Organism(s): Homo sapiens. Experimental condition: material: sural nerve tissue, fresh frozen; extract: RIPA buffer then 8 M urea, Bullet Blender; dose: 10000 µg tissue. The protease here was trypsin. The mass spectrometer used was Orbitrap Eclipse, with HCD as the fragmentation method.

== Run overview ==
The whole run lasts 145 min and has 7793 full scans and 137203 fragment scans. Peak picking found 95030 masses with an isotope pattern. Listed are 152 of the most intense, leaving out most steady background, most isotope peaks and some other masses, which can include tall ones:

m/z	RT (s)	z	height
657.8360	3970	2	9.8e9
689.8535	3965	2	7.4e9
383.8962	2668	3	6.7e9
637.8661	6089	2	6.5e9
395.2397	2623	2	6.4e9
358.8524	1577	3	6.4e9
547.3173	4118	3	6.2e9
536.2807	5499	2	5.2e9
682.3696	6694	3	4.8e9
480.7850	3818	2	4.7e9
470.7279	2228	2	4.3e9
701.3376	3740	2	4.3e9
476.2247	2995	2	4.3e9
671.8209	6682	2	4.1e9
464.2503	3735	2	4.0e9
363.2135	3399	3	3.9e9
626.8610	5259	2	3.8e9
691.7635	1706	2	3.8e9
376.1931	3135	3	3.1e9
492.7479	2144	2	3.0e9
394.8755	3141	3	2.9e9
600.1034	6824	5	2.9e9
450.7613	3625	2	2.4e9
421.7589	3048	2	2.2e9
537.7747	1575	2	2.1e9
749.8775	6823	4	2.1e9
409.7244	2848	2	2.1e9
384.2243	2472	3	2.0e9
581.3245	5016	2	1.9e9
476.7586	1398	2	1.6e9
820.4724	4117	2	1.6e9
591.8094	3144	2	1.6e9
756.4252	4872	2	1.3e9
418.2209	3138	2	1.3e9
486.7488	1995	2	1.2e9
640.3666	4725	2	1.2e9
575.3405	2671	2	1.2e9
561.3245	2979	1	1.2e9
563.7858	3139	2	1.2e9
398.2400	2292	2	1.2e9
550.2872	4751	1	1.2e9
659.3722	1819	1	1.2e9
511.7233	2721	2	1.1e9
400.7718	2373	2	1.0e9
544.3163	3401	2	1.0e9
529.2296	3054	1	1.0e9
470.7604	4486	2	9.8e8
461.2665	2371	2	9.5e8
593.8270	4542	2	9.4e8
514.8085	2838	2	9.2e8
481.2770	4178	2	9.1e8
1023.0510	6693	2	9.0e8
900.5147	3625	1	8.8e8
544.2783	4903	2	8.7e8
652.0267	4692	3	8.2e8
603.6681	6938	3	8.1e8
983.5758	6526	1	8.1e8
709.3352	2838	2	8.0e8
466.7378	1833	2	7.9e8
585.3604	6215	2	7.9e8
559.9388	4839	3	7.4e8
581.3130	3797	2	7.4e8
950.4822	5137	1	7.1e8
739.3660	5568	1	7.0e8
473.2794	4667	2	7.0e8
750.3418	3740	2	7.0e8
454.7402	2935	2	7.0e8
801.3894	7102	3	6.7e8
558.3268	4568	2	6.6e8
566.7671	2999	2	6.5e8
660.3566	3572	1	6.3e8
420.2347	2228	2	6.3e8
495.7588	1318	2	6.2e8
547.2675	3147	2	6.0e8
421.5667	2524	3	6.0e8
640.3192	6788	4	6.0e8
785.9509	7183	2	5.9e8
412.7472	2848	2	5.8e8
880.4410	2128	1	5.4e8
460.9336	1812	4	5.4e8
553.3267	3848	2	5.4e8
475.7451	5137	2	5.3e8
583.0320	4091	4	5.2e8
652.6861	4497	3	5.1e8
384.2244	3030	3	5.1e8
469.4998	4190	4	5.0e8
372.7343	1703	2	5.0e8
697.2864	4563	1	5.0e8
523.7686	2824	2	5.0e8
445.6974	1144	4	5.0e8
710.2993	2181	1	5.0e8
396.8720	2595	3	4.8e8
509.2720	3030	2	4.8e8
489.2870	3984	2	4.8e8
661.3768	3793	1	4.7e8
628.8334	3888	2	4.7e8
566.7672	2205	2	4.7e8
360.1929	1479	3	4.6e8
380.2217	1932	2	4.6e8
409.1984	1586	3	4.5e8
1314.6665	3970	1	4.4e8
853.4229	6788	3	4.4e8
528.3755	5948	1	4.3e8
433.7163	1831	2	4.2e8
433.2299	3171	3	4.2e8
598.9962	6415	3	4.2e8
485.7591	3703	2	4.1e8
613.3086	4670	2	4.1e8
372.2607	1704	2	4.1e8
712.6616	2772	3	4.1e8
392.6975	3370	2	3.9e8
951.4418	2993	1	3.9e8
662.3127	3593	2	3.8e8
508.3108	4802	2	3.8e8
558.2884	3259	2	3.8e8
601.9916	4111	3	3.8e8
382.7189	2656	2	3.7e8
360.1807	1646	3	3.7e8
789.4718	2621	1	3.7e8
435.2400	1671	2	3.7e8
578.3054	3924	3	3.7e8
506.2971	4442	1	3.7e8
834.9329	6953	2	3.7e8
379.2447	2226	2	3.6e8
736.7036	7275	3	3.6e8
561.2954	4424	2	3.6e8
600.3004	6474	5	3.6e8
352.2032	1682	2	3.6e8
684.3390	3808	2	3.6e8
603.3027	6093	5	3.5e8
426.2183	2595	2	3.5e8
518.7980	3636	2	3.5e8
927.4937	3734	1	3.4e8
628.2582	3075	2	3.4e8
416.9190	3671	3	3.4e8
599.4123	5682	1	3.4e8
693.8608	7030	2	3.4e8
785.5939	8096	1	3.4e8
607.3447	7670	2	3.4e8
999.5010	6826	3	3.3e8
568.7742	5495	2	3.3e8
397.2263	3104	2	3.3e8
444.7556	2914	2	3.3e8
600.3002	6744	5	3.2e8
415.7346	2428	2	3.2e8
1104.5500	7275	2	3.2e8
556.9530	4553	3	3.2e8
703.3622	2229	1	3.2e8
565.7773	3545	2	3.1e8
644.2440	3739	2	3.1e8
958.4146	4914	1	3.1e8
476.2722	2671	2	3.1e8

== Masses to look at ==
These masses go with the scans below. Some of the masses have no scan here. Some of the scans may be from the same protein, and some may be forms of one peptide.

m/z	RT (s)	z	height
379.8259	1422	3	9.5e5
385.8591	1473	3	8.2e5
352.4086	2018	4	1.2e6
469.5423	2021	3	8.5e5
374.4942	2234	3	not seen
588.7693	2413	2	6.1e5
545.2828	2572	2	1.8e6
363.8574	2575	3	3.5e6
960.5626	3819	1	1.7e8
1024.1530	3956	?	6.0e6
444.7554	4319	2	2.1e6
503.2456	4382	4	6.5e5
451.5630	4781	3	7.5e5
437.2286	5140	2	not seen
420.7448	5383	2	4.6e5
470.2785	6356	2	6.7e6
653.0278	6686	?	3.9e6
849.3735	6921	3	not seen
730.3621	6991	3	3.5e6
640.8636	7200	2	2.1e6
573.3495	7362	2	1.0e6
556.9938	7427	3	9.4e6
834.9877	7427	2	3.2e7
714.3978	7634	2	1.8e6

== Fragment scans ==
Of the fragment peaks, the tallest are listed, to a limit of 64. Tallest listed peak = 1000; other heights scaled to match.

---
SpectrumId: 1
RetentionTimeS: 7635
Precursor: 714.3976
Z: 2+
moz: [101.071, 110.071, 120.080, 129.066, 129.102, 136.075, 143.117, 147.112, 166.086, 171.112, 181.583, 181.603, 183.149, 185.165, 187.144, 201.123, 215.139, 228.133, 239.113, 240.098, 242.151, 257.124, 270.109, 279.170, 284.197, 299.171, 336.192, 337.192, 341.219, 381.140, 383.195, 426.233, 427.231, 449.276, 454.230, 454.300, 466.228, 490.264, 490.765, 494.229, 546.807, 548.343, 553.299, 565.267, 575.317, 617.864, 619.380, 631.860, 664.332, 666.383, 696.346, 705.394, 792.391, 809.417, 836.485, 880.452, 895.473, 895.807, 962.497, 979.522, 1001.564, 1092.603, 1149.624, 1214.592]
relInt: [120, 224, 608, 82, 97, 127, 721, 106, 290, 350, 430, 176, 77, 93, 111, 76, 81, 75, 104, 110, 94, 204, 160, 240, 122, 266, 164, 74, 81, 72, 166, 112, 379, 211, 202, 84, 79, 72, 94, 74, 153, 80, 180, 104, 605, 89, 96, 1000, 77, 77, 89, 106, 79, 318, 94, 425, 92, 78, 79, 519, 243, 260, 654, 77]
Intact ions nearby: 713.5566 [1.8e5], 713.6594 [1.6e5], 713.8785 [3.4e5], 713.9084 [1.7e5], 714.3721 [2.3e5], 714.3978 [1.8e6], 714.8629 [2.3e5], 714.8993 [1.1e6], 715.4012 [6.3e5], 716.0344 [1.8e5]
Marked peaks:
y1: 166.09
y2: 279.17
y3: 336.19
y4: 449.28
y5: 548.34
y6: 619.38
y10: 1001.56
b2: 171.11
b3: 299.17
b4: 427.23
b8: 809.42
b9: 880.45
b10: 979.52
b11: 1092.60
b12: 1149.62
b8-NH3: 792.39
b10-NH3: 962.50
a2: 143.12
parent-H2O^2+: 705.39
internal-VQ: 228.13
internal-GLA: 242.15
internal-QQ: 257.12
internal-PDG: 270.11
internal-LAV: 284.20
internal-GLAV: 341.22
internal-PDGL: 383.20
internal-PDGLA: 454.23
internal-PDGLAV: 553.30
imm. Q: 101.07
imm. F: 120.08
Top hit: AVQQPDGLAVLGIF
How sure: 0.99

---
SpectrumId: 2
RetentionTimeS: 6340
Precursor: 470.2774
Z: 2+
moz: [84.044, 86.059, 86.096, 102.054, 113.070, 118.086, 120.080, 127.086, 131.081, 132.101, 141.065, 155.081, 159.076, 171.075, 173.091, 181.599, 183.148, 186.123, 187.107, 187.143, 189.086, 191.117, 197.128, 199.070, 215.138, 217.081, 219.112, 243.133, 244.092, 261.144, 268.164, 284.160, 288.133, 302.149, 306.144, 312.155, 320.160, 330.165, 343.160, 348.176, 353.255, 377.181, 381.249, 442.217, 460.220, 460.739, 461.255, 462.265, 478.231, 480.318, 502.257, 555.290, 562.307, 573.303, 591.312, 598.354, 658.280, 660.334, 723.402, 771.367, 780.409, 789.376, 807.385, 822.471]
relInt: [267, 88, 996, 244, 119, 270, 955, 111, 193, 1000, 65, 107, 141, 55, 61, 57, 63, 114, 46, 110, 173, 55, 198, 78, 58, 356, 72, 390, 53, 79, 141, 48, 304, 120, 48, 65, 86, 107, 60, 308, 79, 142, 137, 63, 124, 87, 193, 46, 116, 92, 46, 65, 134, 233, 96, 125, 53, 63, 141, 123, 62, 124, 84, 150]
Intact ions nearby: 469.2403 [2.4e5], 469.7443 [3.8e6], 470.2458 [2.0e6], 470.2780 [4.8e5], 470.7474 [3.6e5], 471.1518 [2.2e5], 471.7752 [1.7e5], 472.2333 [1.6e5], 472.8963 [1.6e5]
Marked peaks:
y1: 118.09
b2: 155.08
b3: 268.16
b4: 381.25
b5: 480.32
b7: 723.40
b8: 822.47
a2: 127.09
a4: 353.26
internal-VQD: 343.16
imm. Q-NH3: 84.04
imm. L/I: 86.10
Top hit: GPLLVQDVV
How sure: 0.75

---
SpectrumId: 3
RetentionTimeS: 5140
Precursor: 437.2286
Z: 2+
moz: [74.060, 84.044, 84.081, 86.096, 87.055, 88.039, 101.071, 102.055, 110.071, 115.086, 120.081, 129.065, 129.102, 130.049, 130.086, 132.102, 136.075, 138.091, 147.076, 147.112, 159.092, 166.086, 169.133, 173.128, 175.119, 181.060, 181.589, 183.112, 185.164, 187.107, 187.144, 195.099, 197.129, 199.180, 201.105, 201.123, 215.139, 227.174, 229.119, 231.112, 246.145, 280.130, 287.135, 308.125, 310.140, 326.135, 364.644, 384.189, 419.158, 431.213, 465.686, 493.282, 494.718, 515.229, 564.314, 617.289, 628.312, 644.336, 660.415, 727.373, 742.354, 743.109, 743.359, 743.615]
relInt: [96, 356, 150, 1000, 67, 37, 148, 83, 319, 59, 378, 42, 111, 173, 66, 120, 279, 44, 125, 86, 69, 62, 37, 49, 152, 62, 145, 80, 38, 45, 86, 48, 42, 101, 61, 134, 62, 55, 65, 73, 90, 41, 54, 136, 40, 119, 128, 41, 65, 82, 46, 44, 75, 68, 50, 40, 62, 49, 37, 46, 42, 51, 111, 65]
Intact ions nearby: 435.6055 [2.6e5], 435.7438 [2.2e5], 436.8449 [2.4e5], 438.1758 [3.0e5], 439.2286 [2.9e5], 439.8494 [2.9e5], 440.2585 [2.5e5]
Marked peaks:
y1: 132.10
y2: 246.15
b3: 287.14
b4: 384.19
b5: 515.23
b6: 628.31
b7: 742.35
y2-NH3: 229.12
a1: 74.06
imm. Q-NH3: 84.04
imm. L/I: 86.10
imm. N: 87.06
imm. Q: 101.07
Top hit: TGQPMINL
How sure: 0.60

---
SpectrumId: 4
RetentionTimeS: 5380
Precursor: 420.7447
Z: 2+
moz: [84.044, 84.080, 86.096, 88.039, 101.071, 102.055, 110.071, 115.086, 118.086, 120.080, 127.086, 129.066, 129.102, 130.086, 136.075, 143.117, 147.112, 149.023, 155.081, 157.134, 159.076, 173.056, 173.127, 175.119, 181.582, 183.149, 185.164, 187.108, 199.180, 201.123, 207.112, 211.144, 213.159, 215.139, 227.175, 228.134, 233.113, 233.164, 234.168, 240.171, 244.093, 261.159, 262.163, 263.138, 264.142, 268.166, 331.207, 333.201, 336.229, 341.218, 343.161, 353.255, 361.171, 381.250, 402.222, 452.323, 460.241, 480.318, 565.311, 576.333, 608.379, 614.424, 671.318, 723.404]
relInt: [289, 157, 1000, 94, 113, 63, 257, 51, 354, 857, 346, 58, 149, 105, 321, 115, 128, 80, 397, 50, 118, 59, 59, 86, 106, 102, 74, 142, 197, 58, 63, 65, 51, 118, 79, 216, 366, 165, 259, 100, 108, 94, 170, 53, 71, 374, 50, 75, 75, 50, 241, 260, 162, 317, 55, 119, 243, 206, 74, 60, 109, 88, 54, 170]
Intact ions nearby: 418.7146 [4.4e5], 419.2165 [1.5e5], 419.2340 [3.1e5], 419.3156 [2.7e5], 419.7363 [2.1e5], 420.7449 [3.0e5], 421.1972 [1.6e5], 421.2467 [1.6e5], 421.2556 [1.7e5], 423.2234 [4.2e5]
Marked peaks:
y1: 118.09
y2: 233.11
y3: 361.17
y4: 460.24
b2: 155.08
b3: 268.17
b4: 381.25
b5: 480.32
b6: 608.38
b7: 723.40
y3-H2O: 343.16
a2: 127.09
a3: 240.17
a4: 353.26
a5: 452.32
internal-PL-CO: 183.15
internal-LV-CO: 185.16
internal-LL-CO: 199.18
internal-PL: 211.14
internal-LV: 213.16
internal-LL: 227.18
internal-VQ: 228.13
internal-QD: 244.09
internal-LVQ: 341.22
imm. Q-NH3: 84.04
imm. L/I: 86.10
imm. D: 88.04
imm. Q: 101.07
Top hit: GPLLVQDV
How sure: 0.99

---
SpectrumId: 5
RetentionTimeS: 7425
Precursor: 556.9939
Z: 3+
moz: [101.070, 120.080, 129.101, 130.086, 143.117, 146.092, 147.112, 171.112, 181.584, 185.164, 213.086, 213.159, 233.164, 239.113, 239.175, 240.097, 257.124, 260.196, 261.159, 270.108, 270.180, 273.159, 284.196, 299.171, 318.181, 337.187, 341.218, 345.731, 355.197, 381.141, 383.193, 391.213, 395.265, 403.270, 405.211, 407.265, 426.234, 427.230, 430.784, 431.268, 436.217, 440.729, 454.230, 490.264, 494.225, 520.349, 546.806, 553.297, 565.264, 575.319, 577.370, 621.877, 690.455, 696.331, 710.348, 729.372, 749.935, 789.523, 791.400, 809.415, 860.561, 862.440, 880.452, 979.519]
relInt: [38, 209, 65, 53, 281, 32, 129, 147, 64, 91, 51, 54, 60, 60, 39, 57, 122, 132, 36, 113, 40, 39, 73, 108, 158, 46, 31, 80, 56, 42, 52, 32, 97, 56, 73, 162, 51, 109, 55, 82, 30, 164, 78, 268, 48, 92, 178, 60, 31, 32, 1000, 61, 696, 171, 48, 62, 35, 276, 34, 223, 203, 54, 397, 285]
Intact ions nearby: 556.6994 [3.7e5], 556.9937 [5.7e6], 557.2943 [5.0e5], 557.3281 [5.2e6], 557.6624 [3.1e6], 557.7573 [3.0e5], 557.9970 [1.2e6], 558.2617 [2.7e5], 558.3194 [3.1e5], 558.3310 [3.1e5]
Relative to scan 1, this peptide measures about 241.18 Da heavier. Shared peaks include scan 1's b2, b3, b4, b8, b9 and b10. Shifted by that mass: scan 1's y1 to 407.27 (y3 here), y2 to 520.35 (y4 here), y3 to 577.37 (y5 here), y4 to 690.46 (y6 here), y5 to 789.52 (y7 here).
Marked peaks:
y1: 147.11
y2: 260.20
y3: 407.27
y4: 520.35
y5: 577.37
y6: 690.46
y6^2+: 345.73
y7: 789.52
y7^2+: 395.27
y8: 860.56
y8^2+: 430.78
y12^2+: 621.88
y14^2+: 749.94
b2: 171.11
b3: 299.17
b4: 427.23
b7: 696.33
b8: 809.42
b9: 880.45
b10: 979.52
y1-H2O: 129.10
y1-NH3: 130.09
b8-H2O: 791.40
b9-H2O: 862.44
a2: 143.12
internal-VL-CO: 185.16
internal-PD: 213.09
internal-VL: 213.16
internal-IF-CO: 233.16
internal-QQ: 257.12
internal-IF: 261.16
internal-PDG: 270.11
internal-VLG: 270.18
internal-LAV: 284.20
internal-GIF: 318.18
internal-GLAV: 341.22
internal-PDGL: 383.19
internal-LGIF: 431.27
internal-PDGLA: 454.23
internal-PDGLAV: 553.30
imm. Q: 101.07
imm. F: 120.08
Top hit: AVQQPDGLAVLGIFLK
How sure: 0.99

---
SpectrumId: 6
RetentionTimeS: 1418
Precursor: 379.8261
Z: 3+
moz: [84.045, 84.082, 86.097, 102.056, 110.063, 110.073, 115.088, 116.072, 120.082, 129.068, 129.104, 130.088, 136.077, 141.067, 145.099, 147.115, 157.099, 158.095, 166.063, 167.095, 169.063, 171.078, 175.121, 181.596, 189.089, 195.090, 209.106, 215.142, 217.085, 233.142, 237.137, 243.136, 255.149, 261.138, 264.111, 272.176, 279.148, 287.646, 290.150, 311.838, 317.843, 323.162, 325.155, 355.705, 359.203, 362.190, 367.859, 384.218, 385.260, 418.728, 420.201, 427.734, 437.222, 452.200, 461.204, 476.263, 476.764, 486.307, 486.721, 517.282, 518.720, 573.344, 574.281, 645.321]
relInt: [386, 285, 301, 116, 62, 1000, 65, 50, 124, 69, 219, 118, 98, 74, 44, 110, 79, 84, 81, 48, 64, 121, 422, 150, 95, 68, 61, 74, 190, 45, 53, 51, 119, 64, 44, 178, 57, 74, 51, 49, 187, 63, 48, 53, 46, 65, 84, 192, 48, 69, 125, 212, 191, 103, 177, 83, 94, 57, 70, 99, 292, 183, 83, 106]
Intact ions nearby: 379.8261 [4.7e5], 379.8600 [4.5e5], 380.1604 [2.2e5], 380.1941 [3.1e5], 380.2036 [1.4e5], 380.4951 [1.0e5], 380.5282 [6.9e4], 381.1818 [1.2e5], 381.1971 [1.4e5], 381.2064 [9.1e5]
Marked peaks:
y1: 175.12
y2: 290.15
y3: 437.22
y4: 574.28
y4^2+: 287.65
y5: 645.32
y5^2+: 323.16
y7^2+: 461.20
y8^2+: 518.72
b2: 217.09
y1-NH3: 158.10
y7-H2O^2+: 452.20
y8-CH4SO^2+: 486.72
a2: 189.09
imm. E-H2O: 84.05
imm. E: 102.06
imm. H: 110.07
imm. F: 120.08
Top hit: TDEM(ox)AHFDR
How sure: 0.99

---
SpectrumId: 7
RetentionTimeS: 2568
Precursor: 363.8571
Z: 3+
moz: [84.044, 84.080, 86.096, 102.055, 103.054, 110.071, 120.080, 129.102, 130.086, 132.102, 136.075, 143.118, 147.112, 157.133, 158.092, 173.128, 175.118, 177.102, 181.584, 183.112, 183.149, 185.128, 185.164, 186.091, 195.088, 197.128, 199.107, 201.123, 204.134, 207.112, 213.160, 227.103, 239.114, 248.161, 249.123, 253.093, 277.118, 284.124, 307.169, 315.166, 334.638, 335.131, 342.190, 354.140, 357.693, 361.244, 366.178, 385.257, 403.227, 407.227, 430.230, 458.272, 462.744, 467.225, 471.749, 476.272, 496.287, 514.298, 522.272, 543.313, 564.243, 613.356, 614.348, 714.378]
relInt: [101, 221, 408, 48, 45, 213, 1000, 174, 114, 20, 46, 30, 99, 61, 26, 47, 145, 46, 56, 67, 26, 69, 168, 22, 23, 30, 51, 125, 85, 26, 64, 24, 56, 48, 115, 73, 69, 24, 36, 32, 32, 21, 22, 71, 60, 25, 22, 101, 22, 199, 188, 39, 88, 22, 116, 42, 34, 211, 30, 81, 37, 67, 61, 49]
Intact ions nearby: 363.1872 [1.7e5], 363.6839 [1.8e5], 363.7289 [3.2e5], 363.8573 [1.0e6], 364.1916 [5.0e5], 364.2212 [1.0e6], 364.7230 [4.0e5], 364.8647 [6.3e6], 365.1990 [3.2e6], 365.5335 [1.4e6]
Marked peaks:
y1: 147.11
y2: 248.16
y3: 361.24
y4: 476.27
y5^2+: 307.17
y6: 714.38
y6^2+: 357.69
y7^2+: 407.23
y8^2+: 471.75
b2: 277.12
y1-H2O: 129.10
y1-NH3: 130.09
y8-H2O^2+: 462.74
a2: 249.12
internal-VT-CO: 173.13
internal-VT-H2O: 183.11
internal-VT: 201.12
internal-TH: 239.11
internal-HD: 253.09
internal-THD: 354.14
internal-HDI: 366.18
internal-EVTH: 467.23
imm. E-H2O: 84.04
imm. K-NH3: 84.08
imm. L/I: 86.10
imm. E: 102.06
imm. H: 110.07
imm. F: 120.08
Top hit: FEVTHDITK
How sure: 0.99

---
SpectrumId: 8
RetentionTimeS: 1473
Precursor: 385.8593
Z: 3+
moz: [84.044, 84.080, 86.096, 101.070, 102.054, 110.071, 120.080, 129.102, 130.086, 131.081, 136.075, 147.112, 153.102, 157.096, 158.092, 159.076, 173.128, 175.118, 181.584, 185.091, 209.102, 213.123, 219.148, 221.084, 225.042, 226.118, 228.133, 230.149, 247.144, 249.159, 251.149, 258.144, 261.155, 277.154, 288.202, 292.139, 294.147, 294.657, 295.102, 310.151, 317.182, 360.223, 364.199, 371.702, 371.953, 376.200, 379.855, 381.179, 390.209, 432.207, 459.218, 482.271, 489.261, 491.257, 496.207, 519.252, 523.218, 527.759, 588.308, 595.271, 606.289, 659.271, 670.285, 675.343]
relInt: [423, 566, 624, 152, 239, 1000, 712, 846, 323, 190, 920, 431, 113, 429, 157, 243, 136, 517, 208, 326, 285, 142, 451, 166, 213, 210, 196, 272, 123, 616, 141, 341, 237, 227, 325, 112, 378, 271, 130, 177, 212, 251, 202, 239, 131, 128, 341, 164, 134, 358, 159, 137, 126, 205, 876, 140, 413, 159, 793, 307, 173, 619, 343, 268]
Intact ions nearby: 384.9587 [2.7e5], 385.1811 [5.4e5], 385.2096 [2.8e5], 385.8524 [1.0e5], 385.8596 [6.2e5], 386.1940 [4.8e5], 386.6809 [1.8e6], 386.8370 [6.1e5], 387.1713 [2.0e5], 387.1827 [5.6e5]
Marked peaks:
y1: 147.11
y2: 261.16
y2^2+: 131.08
y3: 360.22
y4: 489.26
y9^2+: 527.76
b3: 310.15
y1-H2O: 129.10
y1-NH3: 130.09
b3-H2O: 292.14
parent-H2O^3+: 379.86
imm. E-H2O: 84.04
imm. K-NH3: 84.08
imm. L/I: 86.10
imm. E: 102.05
imm. H: 110.07
Top hit: TAHLDEEVNK
How sure: 0.99

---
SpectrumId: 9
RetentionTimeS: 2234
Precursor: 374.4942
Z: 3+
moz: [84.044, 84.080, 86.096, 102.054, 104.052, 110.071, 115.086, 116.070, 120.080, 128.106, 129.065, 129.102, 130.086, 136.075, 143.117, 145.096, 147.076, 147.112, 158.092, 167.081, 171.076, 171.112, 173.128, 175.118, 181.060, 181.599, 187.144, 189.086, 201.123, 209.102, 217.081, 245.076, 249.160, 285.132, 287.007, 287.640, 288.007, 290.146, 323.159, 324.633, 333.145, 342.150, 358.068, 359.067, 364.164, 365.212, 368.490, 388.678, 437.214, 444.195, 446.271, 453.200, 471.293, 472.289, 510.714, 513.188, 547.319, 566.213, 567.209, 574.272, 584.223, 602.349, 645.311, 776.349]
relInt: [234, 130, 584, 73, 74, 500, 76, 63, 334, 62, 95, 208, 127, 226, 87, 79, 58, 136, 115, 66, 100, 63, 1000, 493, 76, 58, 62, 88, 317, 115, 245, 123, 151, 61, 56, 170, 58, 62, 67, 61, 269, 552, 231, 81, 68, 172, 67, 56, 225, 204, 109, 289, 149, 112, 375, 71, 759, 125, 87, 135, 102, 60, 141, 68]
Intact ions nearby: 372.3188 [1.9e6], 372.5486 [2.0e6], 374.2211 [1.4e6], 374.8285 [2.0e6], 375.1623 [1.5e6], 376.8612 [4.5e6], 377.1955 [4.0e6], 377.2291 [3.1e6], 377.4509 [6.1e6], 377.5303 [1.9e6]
Relative to scan 6, the neutral mass is about 16.00 Da lighter. Recurring here: that scan's b2, y1, y2, y3, y4, y4^2+, y5 and y5^2+. Shifted by that mass, divided by the ion's charge: scan 6's y7^2+ to 453.20, y8^2+ to 510.71.
Marked peaks:
y1: 175.12
y2: 290.15
y3: 437.21
y4: 574.27
y4^2+: 287.64
y5: 645.31
y5^2+: 323.16
y6: 776.35
y6^2+: 388.68
y7^2+: 453.20
y8^2+: 510.71
b2: 217.08
y1-NH3: 158.09
y7-H2O^2+: 444.20
a2: 189.09
parent-H2O^3+: 368.49
imm. E-H2O: 84.04
imm. E: 102.05
imm. M: 104.05
imm. H: 110.07
imm. F: 120.08
Top hit: TDEMAHFDR
How sure: 0.99

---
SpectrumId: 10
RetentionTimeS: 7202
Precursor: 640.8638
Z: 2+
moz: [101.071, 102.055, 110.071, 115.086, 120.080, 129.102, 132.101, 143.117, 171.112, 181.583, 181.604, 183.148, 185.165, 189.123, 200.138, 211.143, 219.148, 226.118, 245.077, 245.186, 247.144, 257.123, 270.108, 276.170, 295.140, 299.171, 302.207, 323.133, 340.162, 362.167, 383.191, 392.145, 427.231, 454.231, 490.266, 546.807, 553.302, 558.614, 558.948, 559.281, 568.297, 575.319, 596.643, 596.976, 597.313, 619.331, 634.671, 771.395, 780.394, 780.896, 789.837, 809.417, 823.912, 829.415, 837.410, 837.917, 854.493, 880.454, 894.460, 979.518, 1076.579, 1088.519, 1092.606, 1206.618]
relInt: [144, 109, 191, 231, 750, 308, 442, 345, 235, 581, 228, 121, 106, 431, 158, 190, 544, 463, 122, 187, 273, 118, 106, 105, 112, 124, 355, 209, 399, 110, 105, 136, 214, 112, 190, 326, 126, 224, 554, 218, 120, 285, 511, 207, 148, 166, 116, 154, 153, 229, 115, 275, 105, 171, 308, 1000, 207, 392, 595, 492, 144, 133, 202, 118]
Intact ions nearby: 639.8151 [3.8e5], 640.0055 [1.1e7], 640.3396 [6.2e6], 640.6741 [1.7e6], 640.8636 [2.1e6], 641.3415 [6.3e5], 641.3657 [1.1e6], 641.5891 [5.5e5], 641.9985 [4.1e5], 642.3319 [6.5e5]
Against scan 1, this peptide measures about 147.07 Da lighter. The peaks in common include that scan's b2, b3, b4, b8, b9, b10 and b11. Moved by the same mass: scan 1's y2 to 132.10 (y1 here), y3 to 189.12 (y2 here), y4 to 302.21 (y3 here), y10 to 854.49 (y9 here).
Marked peaks:
y1: 132.10
y2: 189.12
y3: 302.21
y9: 854.49
b2: 171.11
b3: 299.17
b4: 427.23
b8: 809.42
b9: 880.45
b10: 979.52
b11: 1092.61
a2: 143.12
internal-PDG: 270.11
internal-PDGL: 383.19
internal-PDGLA: 454.23
imm. Q: 101.07
Top hit: AVQQPDGLAVLGI
How sure: 0.99

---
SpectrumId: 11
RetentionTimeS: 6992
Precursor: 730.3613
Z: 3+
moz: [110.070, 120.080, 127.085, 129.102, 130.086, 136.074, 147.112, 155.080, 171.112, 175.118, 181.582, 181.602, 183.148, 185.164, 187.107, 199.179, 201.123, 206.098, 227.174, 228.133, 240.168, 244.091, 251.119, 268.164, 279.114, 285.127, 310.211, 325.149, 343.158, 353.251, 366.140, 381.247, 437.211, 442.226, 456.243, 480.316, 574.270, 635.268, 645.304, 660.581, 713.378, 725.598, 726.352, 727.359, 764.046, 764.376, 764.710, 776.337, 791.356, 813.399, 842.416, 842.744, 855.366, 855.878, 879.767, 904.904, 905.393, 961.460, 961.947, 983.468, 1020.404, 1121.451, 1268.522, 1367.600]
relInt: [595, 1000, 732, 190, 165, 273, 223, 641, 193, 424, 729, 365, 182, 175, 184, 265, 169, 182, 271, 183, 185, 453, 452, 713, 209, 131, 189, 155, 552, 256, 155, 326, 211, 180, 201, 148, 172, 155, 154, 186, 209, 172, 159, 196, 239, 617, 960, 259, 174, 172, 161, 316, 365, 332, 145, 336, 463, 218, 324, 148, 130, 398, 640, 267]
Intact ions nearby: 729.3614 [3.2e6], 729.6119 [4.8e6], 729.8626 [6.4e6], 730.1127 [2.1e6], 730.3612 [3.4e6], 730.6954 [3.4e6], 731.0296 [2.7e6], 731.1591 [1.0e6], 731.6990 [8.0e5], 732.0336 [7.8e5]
Relative to scan 9, the neutral mass is about 1067.60 Da heavier. The peaks in common include that scan's y1, y3, y4, y5 and y6.
Marked peaks:
y1: 175.12
y3: 437.21
y4: 574.27
y5: 645.30
y6: 776.34
y7: 905.39
y8: 1020.40
y9: 1121.45
y10: 1268.52
y11: 1367.60
y13^2+: 791.36
y14^2+: 855.37
y15^2+: 904.90
y16^2+: 961.46
b2: 155.08
b3: 268.16
b4: 381.25
b5: 480.32
a2: 127.09
a3: 240.17
a4: 353.25
internal-LL-CO: 199.18
internal-LL: 227.17
internal-VQ: 228.13
internal-QD: 244.09
internal-VQD: 343.16
internal-VQDV: 442.23
internal-LVQD: 456.24
imm. H: 110.07
imm. F: 120.08
Top hit: GPLLVQDVVFTDEMAHFDR
How sure: 0.99

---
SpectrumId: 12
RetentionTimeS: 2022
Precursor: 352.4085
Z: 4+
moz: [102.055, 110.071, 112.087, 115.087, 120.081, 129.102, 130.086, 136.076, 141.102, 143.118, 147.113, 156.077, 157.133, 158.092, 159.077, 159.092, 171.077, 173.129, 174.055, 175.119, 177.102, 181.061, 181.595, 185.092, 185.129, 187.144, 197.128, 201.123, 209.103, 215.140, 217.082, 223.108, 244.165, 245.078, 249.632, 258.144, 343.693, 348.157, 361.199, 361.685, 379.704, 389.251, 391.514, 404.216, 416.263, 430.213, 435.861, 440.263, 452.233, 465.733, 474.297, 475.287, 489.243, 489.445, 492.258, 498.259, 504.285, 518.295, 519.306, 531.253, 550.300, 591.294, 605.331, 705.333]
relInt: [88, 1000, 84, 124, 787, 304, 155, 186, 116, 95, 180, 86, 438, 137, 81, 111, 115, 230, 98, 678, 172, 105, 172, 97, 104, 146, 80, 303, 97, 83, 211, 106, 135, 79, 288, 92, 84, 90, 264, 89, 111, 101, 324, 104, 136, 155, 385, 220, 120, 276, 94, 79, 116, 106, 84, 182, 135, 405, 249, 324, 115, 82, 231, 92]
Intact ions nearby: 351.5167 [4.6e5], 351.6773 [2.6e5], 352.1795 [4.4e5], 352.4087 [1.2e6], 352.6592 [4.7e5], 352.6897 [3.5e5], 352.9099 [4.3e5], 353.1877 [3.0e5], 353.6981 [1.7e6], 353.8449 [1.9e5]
Compared with scan 9, the neutral mass is about 285.14 Da heavier. Recurring here: that scan's b2 and y1. Shifted by that mass, divided by the ion's charge: that scan's y4^2+ to 430.21 (y6^2+ here), y5^2+ to 465.73 (y7^2+ here), y6^2+ to 531.25 (y8^2+ here).
Marked peaks:
y1: 175.12
y5^2+: 361.69
y6^2+: 430.21
y7^2+: 465.73
y8^2+: 531.25
y10^3+: 435.86
b2: 217.08
y1-NH3: 158.09
y5-NH3: 705.33
parent-NH3^4+: 348.16
imm. E: 102.06
imm. H: 110.07
imm. R-NH3: 112.09
imm. F: 120.08
Top hit: TDEMAHFDRER
How sure: 0.99

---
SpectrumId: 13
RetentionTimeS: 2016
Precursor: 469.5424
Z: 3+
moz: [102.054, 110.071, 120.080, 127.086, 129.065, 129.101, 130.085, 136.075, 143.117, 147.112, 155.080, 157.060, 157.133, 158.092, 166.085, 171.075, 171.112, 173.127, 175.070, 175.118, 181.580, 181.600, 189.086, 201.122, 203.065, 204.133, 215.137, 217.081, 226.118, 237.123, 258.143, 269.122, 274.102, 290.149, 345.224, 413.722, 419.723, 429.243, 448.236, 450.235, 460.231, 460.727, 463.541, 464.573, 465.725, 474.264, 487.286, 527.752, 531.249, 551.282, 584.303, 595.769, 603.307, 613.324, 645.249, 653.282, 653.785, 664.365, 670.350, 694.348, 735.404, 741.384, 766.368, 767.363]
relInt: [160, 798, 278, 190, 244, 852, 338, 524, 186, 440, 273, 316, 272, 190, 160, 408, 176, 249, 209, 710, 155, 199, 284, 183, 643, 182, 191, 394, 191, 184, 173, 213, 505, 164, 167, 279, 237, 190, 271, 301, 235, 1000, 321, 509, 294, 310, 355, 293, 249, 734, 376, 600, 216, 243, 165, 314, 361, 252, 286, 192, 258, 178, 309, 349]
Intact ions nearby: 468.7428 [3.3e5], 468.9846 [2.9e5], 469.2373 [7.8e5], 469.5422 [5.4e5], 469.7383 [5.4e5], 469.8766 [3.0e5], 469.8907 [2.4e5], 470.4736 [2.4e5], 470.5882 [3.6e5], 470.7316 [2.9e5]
Same neutral mass as scan 12, in a different charge state and at about the same time. Shared peaks include scan 12's b2, y1, y7^2+ and y8^2+.
Marked peaks:
y1: 175.12
y7^2+: 465.73
y8^2+: 531.25
y9^2+: 595.77
y10^2+: 653.28
b2: 217.08
y1-NH3: 158.09
a2: 189.09
parent-H2O^3+: 463.54
imm. E: 102.05
imm. H: 110.07
imm. F: 120.08
y10^2+ isotope: 653.79
Top hit: TDEMAHFDRER
How sure: 0.99

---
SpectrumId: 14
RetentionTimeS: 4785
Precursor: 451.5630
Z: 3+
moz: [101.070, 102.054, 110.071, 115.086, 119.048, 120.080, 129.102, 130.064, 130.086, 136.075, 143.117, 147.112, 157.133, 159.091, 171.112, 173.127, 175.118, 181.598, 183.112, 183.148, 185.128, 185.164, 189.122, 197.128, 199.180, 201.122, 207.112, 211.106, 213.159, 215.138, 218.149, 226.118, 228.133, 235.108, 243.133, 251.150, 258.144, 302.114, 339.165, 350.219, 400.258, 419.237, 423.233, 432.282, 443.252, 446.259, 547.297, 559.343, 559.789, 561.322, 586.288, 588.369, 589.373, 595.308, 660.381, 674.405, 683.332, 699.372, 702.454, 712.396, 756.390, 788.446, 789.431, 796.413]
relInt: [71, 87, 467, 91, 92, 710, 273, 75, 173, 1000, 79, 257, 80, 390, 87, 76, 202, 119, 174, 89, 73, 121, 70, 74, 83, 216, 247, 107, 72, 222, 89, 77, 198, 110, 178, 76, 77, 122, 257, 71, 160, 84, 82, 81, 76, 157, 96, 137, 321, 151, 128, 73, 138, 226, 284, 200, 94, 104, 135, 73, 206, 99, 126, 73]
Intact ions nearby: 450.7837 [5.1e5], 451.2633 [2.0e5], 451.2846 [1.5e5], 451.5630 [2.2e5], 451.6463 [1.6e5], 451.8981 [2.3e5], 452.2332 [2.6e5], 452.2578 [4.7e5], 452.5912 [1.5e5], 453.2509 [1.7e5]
Marked peaks:
y9^2+: 559.79
y10^2+: 595.31
b2: 235.11
y2-NH3: 302.11
a2: 207.11
internal-HLV: 350.22
imm. E: 102.05
imm. H: 110.07
imm. Y: 136.08
imm. W: 159.09
Top hit: YAAELHLVHWN
How sure: 0.30

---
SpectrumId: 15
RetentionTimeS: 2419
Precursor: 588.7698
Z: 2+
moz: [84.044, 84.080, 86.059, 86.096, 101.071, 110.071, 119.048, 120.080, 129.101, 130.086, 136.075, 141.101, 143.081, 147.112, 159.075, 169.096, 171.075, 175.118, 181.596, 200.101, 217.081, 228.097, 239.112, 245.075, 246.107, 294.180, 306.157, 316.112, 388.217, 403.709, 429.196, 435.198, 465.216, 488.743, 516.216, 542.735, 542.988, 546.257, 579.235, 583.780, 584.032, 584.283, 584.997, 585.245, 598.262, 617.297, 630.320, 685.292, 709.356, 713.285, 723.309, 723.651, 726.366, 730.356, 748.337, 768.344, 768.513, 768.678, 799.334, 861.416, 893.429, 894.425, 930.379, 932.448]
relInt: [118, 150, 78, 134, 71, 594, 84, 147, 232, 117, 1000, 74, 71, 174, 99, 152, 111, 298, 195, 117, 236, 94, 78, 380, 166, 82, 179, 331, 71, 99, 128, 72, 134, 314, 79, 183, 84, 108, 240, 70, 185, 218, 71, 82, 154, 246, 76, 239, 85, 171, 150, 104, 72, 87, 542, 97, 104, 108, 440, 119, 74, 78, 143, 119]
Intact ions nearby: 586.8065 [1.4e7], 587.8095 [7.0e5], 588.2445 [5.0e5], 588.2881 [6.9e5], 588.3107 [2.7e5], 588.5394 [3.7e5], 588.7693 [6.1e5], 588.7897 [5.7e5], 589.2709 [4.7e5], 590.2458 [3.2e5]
Marked peaks:
y1: 175.12
y4: 546.26
y5: 617.30
y6: 748.34
y7: 861.42
y8: 932.45
b2: 245.08
b3: 316.11
b4: 429.20
a2: 217.08
imm. E-H2O: 84.04
imm. L/I: 86.10
imm. Q: 101.07
Top hit: DEAIMAQQDR
How sure: 0.99

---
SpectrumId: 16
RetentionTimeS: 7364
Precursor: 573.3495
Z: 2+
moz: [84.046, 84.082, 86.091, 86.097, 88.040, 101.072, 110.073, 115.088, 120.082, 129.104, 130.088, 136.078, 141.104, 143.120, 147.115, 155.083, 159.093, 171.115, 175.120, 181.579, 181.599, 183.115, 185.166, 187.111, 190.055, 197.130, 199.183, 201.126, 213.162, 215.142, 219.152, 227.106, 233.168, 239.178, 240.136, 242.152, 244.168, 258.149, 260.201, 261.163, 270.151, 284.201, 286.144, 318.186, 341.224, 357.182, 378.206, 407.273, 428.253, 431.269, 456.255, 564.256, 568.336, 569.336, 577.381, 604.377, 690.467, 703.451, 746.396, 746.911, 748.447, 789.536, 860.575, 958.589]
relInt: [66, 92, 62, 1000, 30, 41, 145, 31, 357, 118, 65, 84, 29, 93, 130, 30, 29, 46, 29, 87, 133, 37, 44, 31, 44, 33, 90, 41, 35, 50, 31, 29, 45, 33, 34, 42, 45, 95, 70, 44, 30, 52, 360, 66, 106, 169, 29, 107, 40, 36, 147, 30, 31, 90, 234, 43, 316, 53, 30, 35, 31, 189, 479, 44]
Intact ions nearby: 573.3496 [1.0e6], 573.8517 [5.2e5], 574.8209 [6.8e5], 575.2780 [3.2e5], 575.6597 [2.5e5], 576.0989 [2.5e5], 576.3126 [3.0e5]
Relative to scan 5, this peptide measures about 523.28 Da lighter. The peaks in common include scan 5's y1, y2, y3, y5, y6, y7 and y8. Moved by the same mass: that scan's b8 to 286.14 (b3 here), b9 to 357.18 (b4 here), b10 to 456.26 (b5 here).
Marked peaks:
y1: 147.12
y2: 260.20
y3: 407.27
y5: 577.38
y6: 690.47
y7: 789.54
y8: 860.58
b3: 286.14
b4: 357.18
b5: 456.26
b6: 569.34
y1-H2O: 129.10
y1-NH3: 130.09
a1: 88.04
a3: 258.15
internal-GL-CO: 143.12
internal-GL: 171.12
internal-VL-CO: 185.17
internal-VL: 213.16
internal-IF-CO: 233.17
internal-GLA: 242.15
internal-IF: 261.16
internal-LAV: 284.20
internal-GIF: 318.19
internal-GLAV: 341.22
internal-LGIF: 431.27
imm. K-NH3: 84.08
imm. L/I: 86.10
imm. F: 120.08
Top hit: DGLAVLGIFLK
How sure: 0.75
Alternatives: DGIAVIGIFLK (prob. 0.25)

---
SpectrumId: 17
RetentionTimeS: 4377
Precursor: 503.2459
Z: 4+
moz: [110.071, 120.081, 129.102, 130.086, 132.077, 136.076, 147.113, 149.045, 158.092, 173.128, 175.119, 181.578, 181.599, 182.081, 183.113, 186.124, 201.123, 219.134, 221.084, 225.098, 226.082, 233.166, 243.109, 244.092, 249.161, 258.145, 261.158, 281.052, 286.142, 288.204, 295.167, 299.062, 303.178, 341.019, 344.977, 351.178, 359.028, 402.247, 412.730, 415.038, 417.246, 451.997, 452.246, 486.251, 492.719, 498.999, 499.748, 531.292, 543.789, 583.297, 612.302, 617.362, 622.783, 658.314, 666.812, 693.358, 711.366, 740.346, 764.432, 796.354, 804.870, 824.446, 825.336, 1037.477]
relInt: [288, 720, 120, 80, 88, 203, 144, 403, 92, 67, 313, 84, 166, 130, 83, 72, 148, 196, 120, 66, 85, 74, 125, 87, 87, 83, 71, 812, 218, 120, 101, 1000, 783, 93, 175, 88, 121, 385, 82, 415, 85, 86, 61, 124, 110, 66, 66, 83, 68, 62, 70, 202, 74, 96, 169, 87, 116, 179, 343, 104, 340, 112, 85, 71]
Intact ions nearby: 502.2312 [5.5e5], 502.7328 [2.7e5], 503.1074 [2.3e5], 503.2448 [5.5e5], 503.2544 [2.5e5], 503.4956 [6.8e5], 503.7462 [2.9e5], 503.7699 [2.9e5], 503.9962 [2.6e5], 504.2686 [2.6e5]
Marked peaks:
y1: 175.12
y3: 303.18
y4: 402.25
y5: 531.29
y10^2+: 543.79
b3: 351.18
b7: 825.34
b9: 1037.48
b12^2+: 666.81
b13^2+: 740.35
b14^2+: 804.87
y1-NH3: 158.09
b11-NH3^2+: 622.78
b14-NH3^2+: 796.35
a2: 186.12
parent-NH3^4+: 499.00
internal-EVG: 286.14
imm. H: 110.07
imm. F: 120.08
Top hit: NVHMNDNVLHSAFEVGAR
How sure: 0.99

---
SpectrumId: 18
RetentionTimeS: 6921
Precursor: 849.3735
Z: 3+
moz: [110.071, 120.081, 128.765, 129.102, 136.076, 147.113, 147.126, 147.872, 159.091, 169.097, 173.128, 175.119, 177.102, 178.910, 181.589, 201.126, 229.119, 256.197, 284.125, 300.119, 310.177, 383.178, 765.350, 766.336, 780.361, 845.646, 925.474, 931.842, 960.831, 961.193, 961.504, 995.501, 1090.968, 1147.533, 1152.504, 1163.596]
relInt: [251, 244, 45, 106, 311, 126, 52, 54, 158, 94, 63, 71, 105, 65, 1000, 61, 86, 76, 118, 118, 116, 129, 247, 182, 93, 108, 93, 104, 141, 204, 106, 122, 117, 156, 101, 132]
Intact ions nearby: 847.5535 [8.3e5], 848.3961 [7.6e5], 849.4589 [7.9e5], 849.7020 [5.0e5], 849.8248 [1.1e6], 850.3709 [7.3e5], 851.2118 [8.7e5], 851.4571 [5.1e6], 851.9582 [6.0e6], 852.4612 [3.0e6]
Marked peaks: none
Top hit: no peptide assigned

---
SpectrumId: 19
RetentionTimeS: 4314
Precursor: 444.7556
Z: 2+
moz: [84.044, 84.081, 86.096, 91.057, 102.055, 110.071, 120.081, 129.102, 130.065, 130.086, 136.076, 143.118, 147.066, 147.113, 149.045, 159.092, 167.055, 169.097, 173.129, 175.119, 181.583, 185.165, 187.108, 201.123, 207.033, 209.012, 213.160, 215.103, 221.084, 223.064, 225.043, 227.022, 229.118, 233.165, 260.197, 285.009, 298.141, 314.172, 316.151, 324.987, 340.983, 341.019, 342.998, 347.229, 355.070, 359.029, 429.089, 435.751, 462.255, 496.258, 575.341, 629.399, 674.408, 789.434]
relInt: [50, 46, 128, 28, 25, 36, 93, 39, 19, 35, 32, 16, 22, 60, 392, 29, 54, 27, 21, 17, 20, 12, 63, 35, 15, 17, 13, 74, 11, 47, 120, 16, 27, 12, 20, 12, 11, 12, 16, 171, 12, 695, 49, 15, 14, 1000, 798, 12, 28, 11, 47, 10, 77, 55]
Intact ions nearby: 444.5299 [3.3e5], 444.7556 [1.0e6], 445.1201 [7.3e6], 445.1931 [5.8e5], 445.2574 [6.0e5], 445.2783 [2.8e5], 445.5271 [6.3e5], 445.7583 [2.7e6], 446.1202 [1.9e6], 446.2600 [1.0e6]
Marked peaks:
y1: 147.11
y2: 260.20
y3: 347.23
y4: 462.26
y5: 575.34
y6: 674.41
y7: 789.43
b2: 215.10
b3: 314.17
y1-H2O: 129.10
y1-NH3: 130.09
a2: 187.11
parent-H2O^2+: 435.75
imm. K-NH3: 84.08
imm. L/I: 86.10
Top hit: VDVLDSIK
How sure: 0.90

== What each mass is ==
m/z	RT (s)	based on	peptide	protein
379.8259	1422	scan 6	TDEM(ox)AHFDR	CAT
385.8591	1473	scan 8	TAHLDEEVNK	MTHFD1
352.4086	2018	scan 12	TDEMAHFDRER	CAT
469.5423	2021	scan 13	TDEMAHFDRER	CAT
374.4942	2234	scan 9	TDEMAHFDR	CAT
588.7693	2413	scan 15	DEAIMAQQDR	OTUB1
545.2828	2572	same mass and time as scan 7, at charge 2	FEVTHDITK	CAT
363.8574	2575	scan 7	FEVTHDITK	CAT
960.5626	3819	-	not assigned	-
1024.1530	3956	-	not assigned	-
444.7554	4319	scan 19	VDVLDSIK	CA2
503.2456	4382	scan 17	NVHMNDNVLHSAFEVGAR	GFUS
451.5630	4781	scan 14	YAAELHLVHWN (only a guess)	CA2 (or a close relative), if the peptide is right
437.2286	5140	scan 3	TGQPMINL (uncertain)	FUS, if the peptide is right
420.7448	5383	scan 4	GPLLVQDV	CAT
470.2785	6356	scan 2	GPLLVQDVV (uncertain)	CAT, if the peptide is right
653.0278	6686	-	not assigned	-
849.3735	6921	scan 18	not assigned	-
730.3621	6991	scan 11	GPLLVQDVVFTDEMAHFDR	CAT
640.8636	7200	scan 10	AVQQPDGLAVLGI	CA2
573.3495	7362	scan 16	DGLAVLGIFLK (I or L uncertain)	CA2 (or a close relative)
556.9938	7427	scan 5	AVQQPDGLAVLGIFLK	CA2
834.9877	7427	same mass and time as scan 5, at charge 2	AVQQPDGLAVLGIFLK	CA2
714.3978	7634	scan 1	AVQQPDGLAVLGIF	CA2

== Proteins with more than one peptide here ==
- Scans 1, 5, 10, 16 and 19: 5 peptides of Carbonic anhydrase 2 (CA2, P00918). These scans cover residues 133-148 and 160-167 of its 260 residues. 1 of the peptides could also come from a close relative. Scan 14 may belong here too.
- Scans 4, 6, 7, 9, 11, 12 and 13: 5 peptides of Catalase (CAT, P04040). These scans cover residues 48-68 and 85-93 of its 527 residues. Scan 2 may belong here too.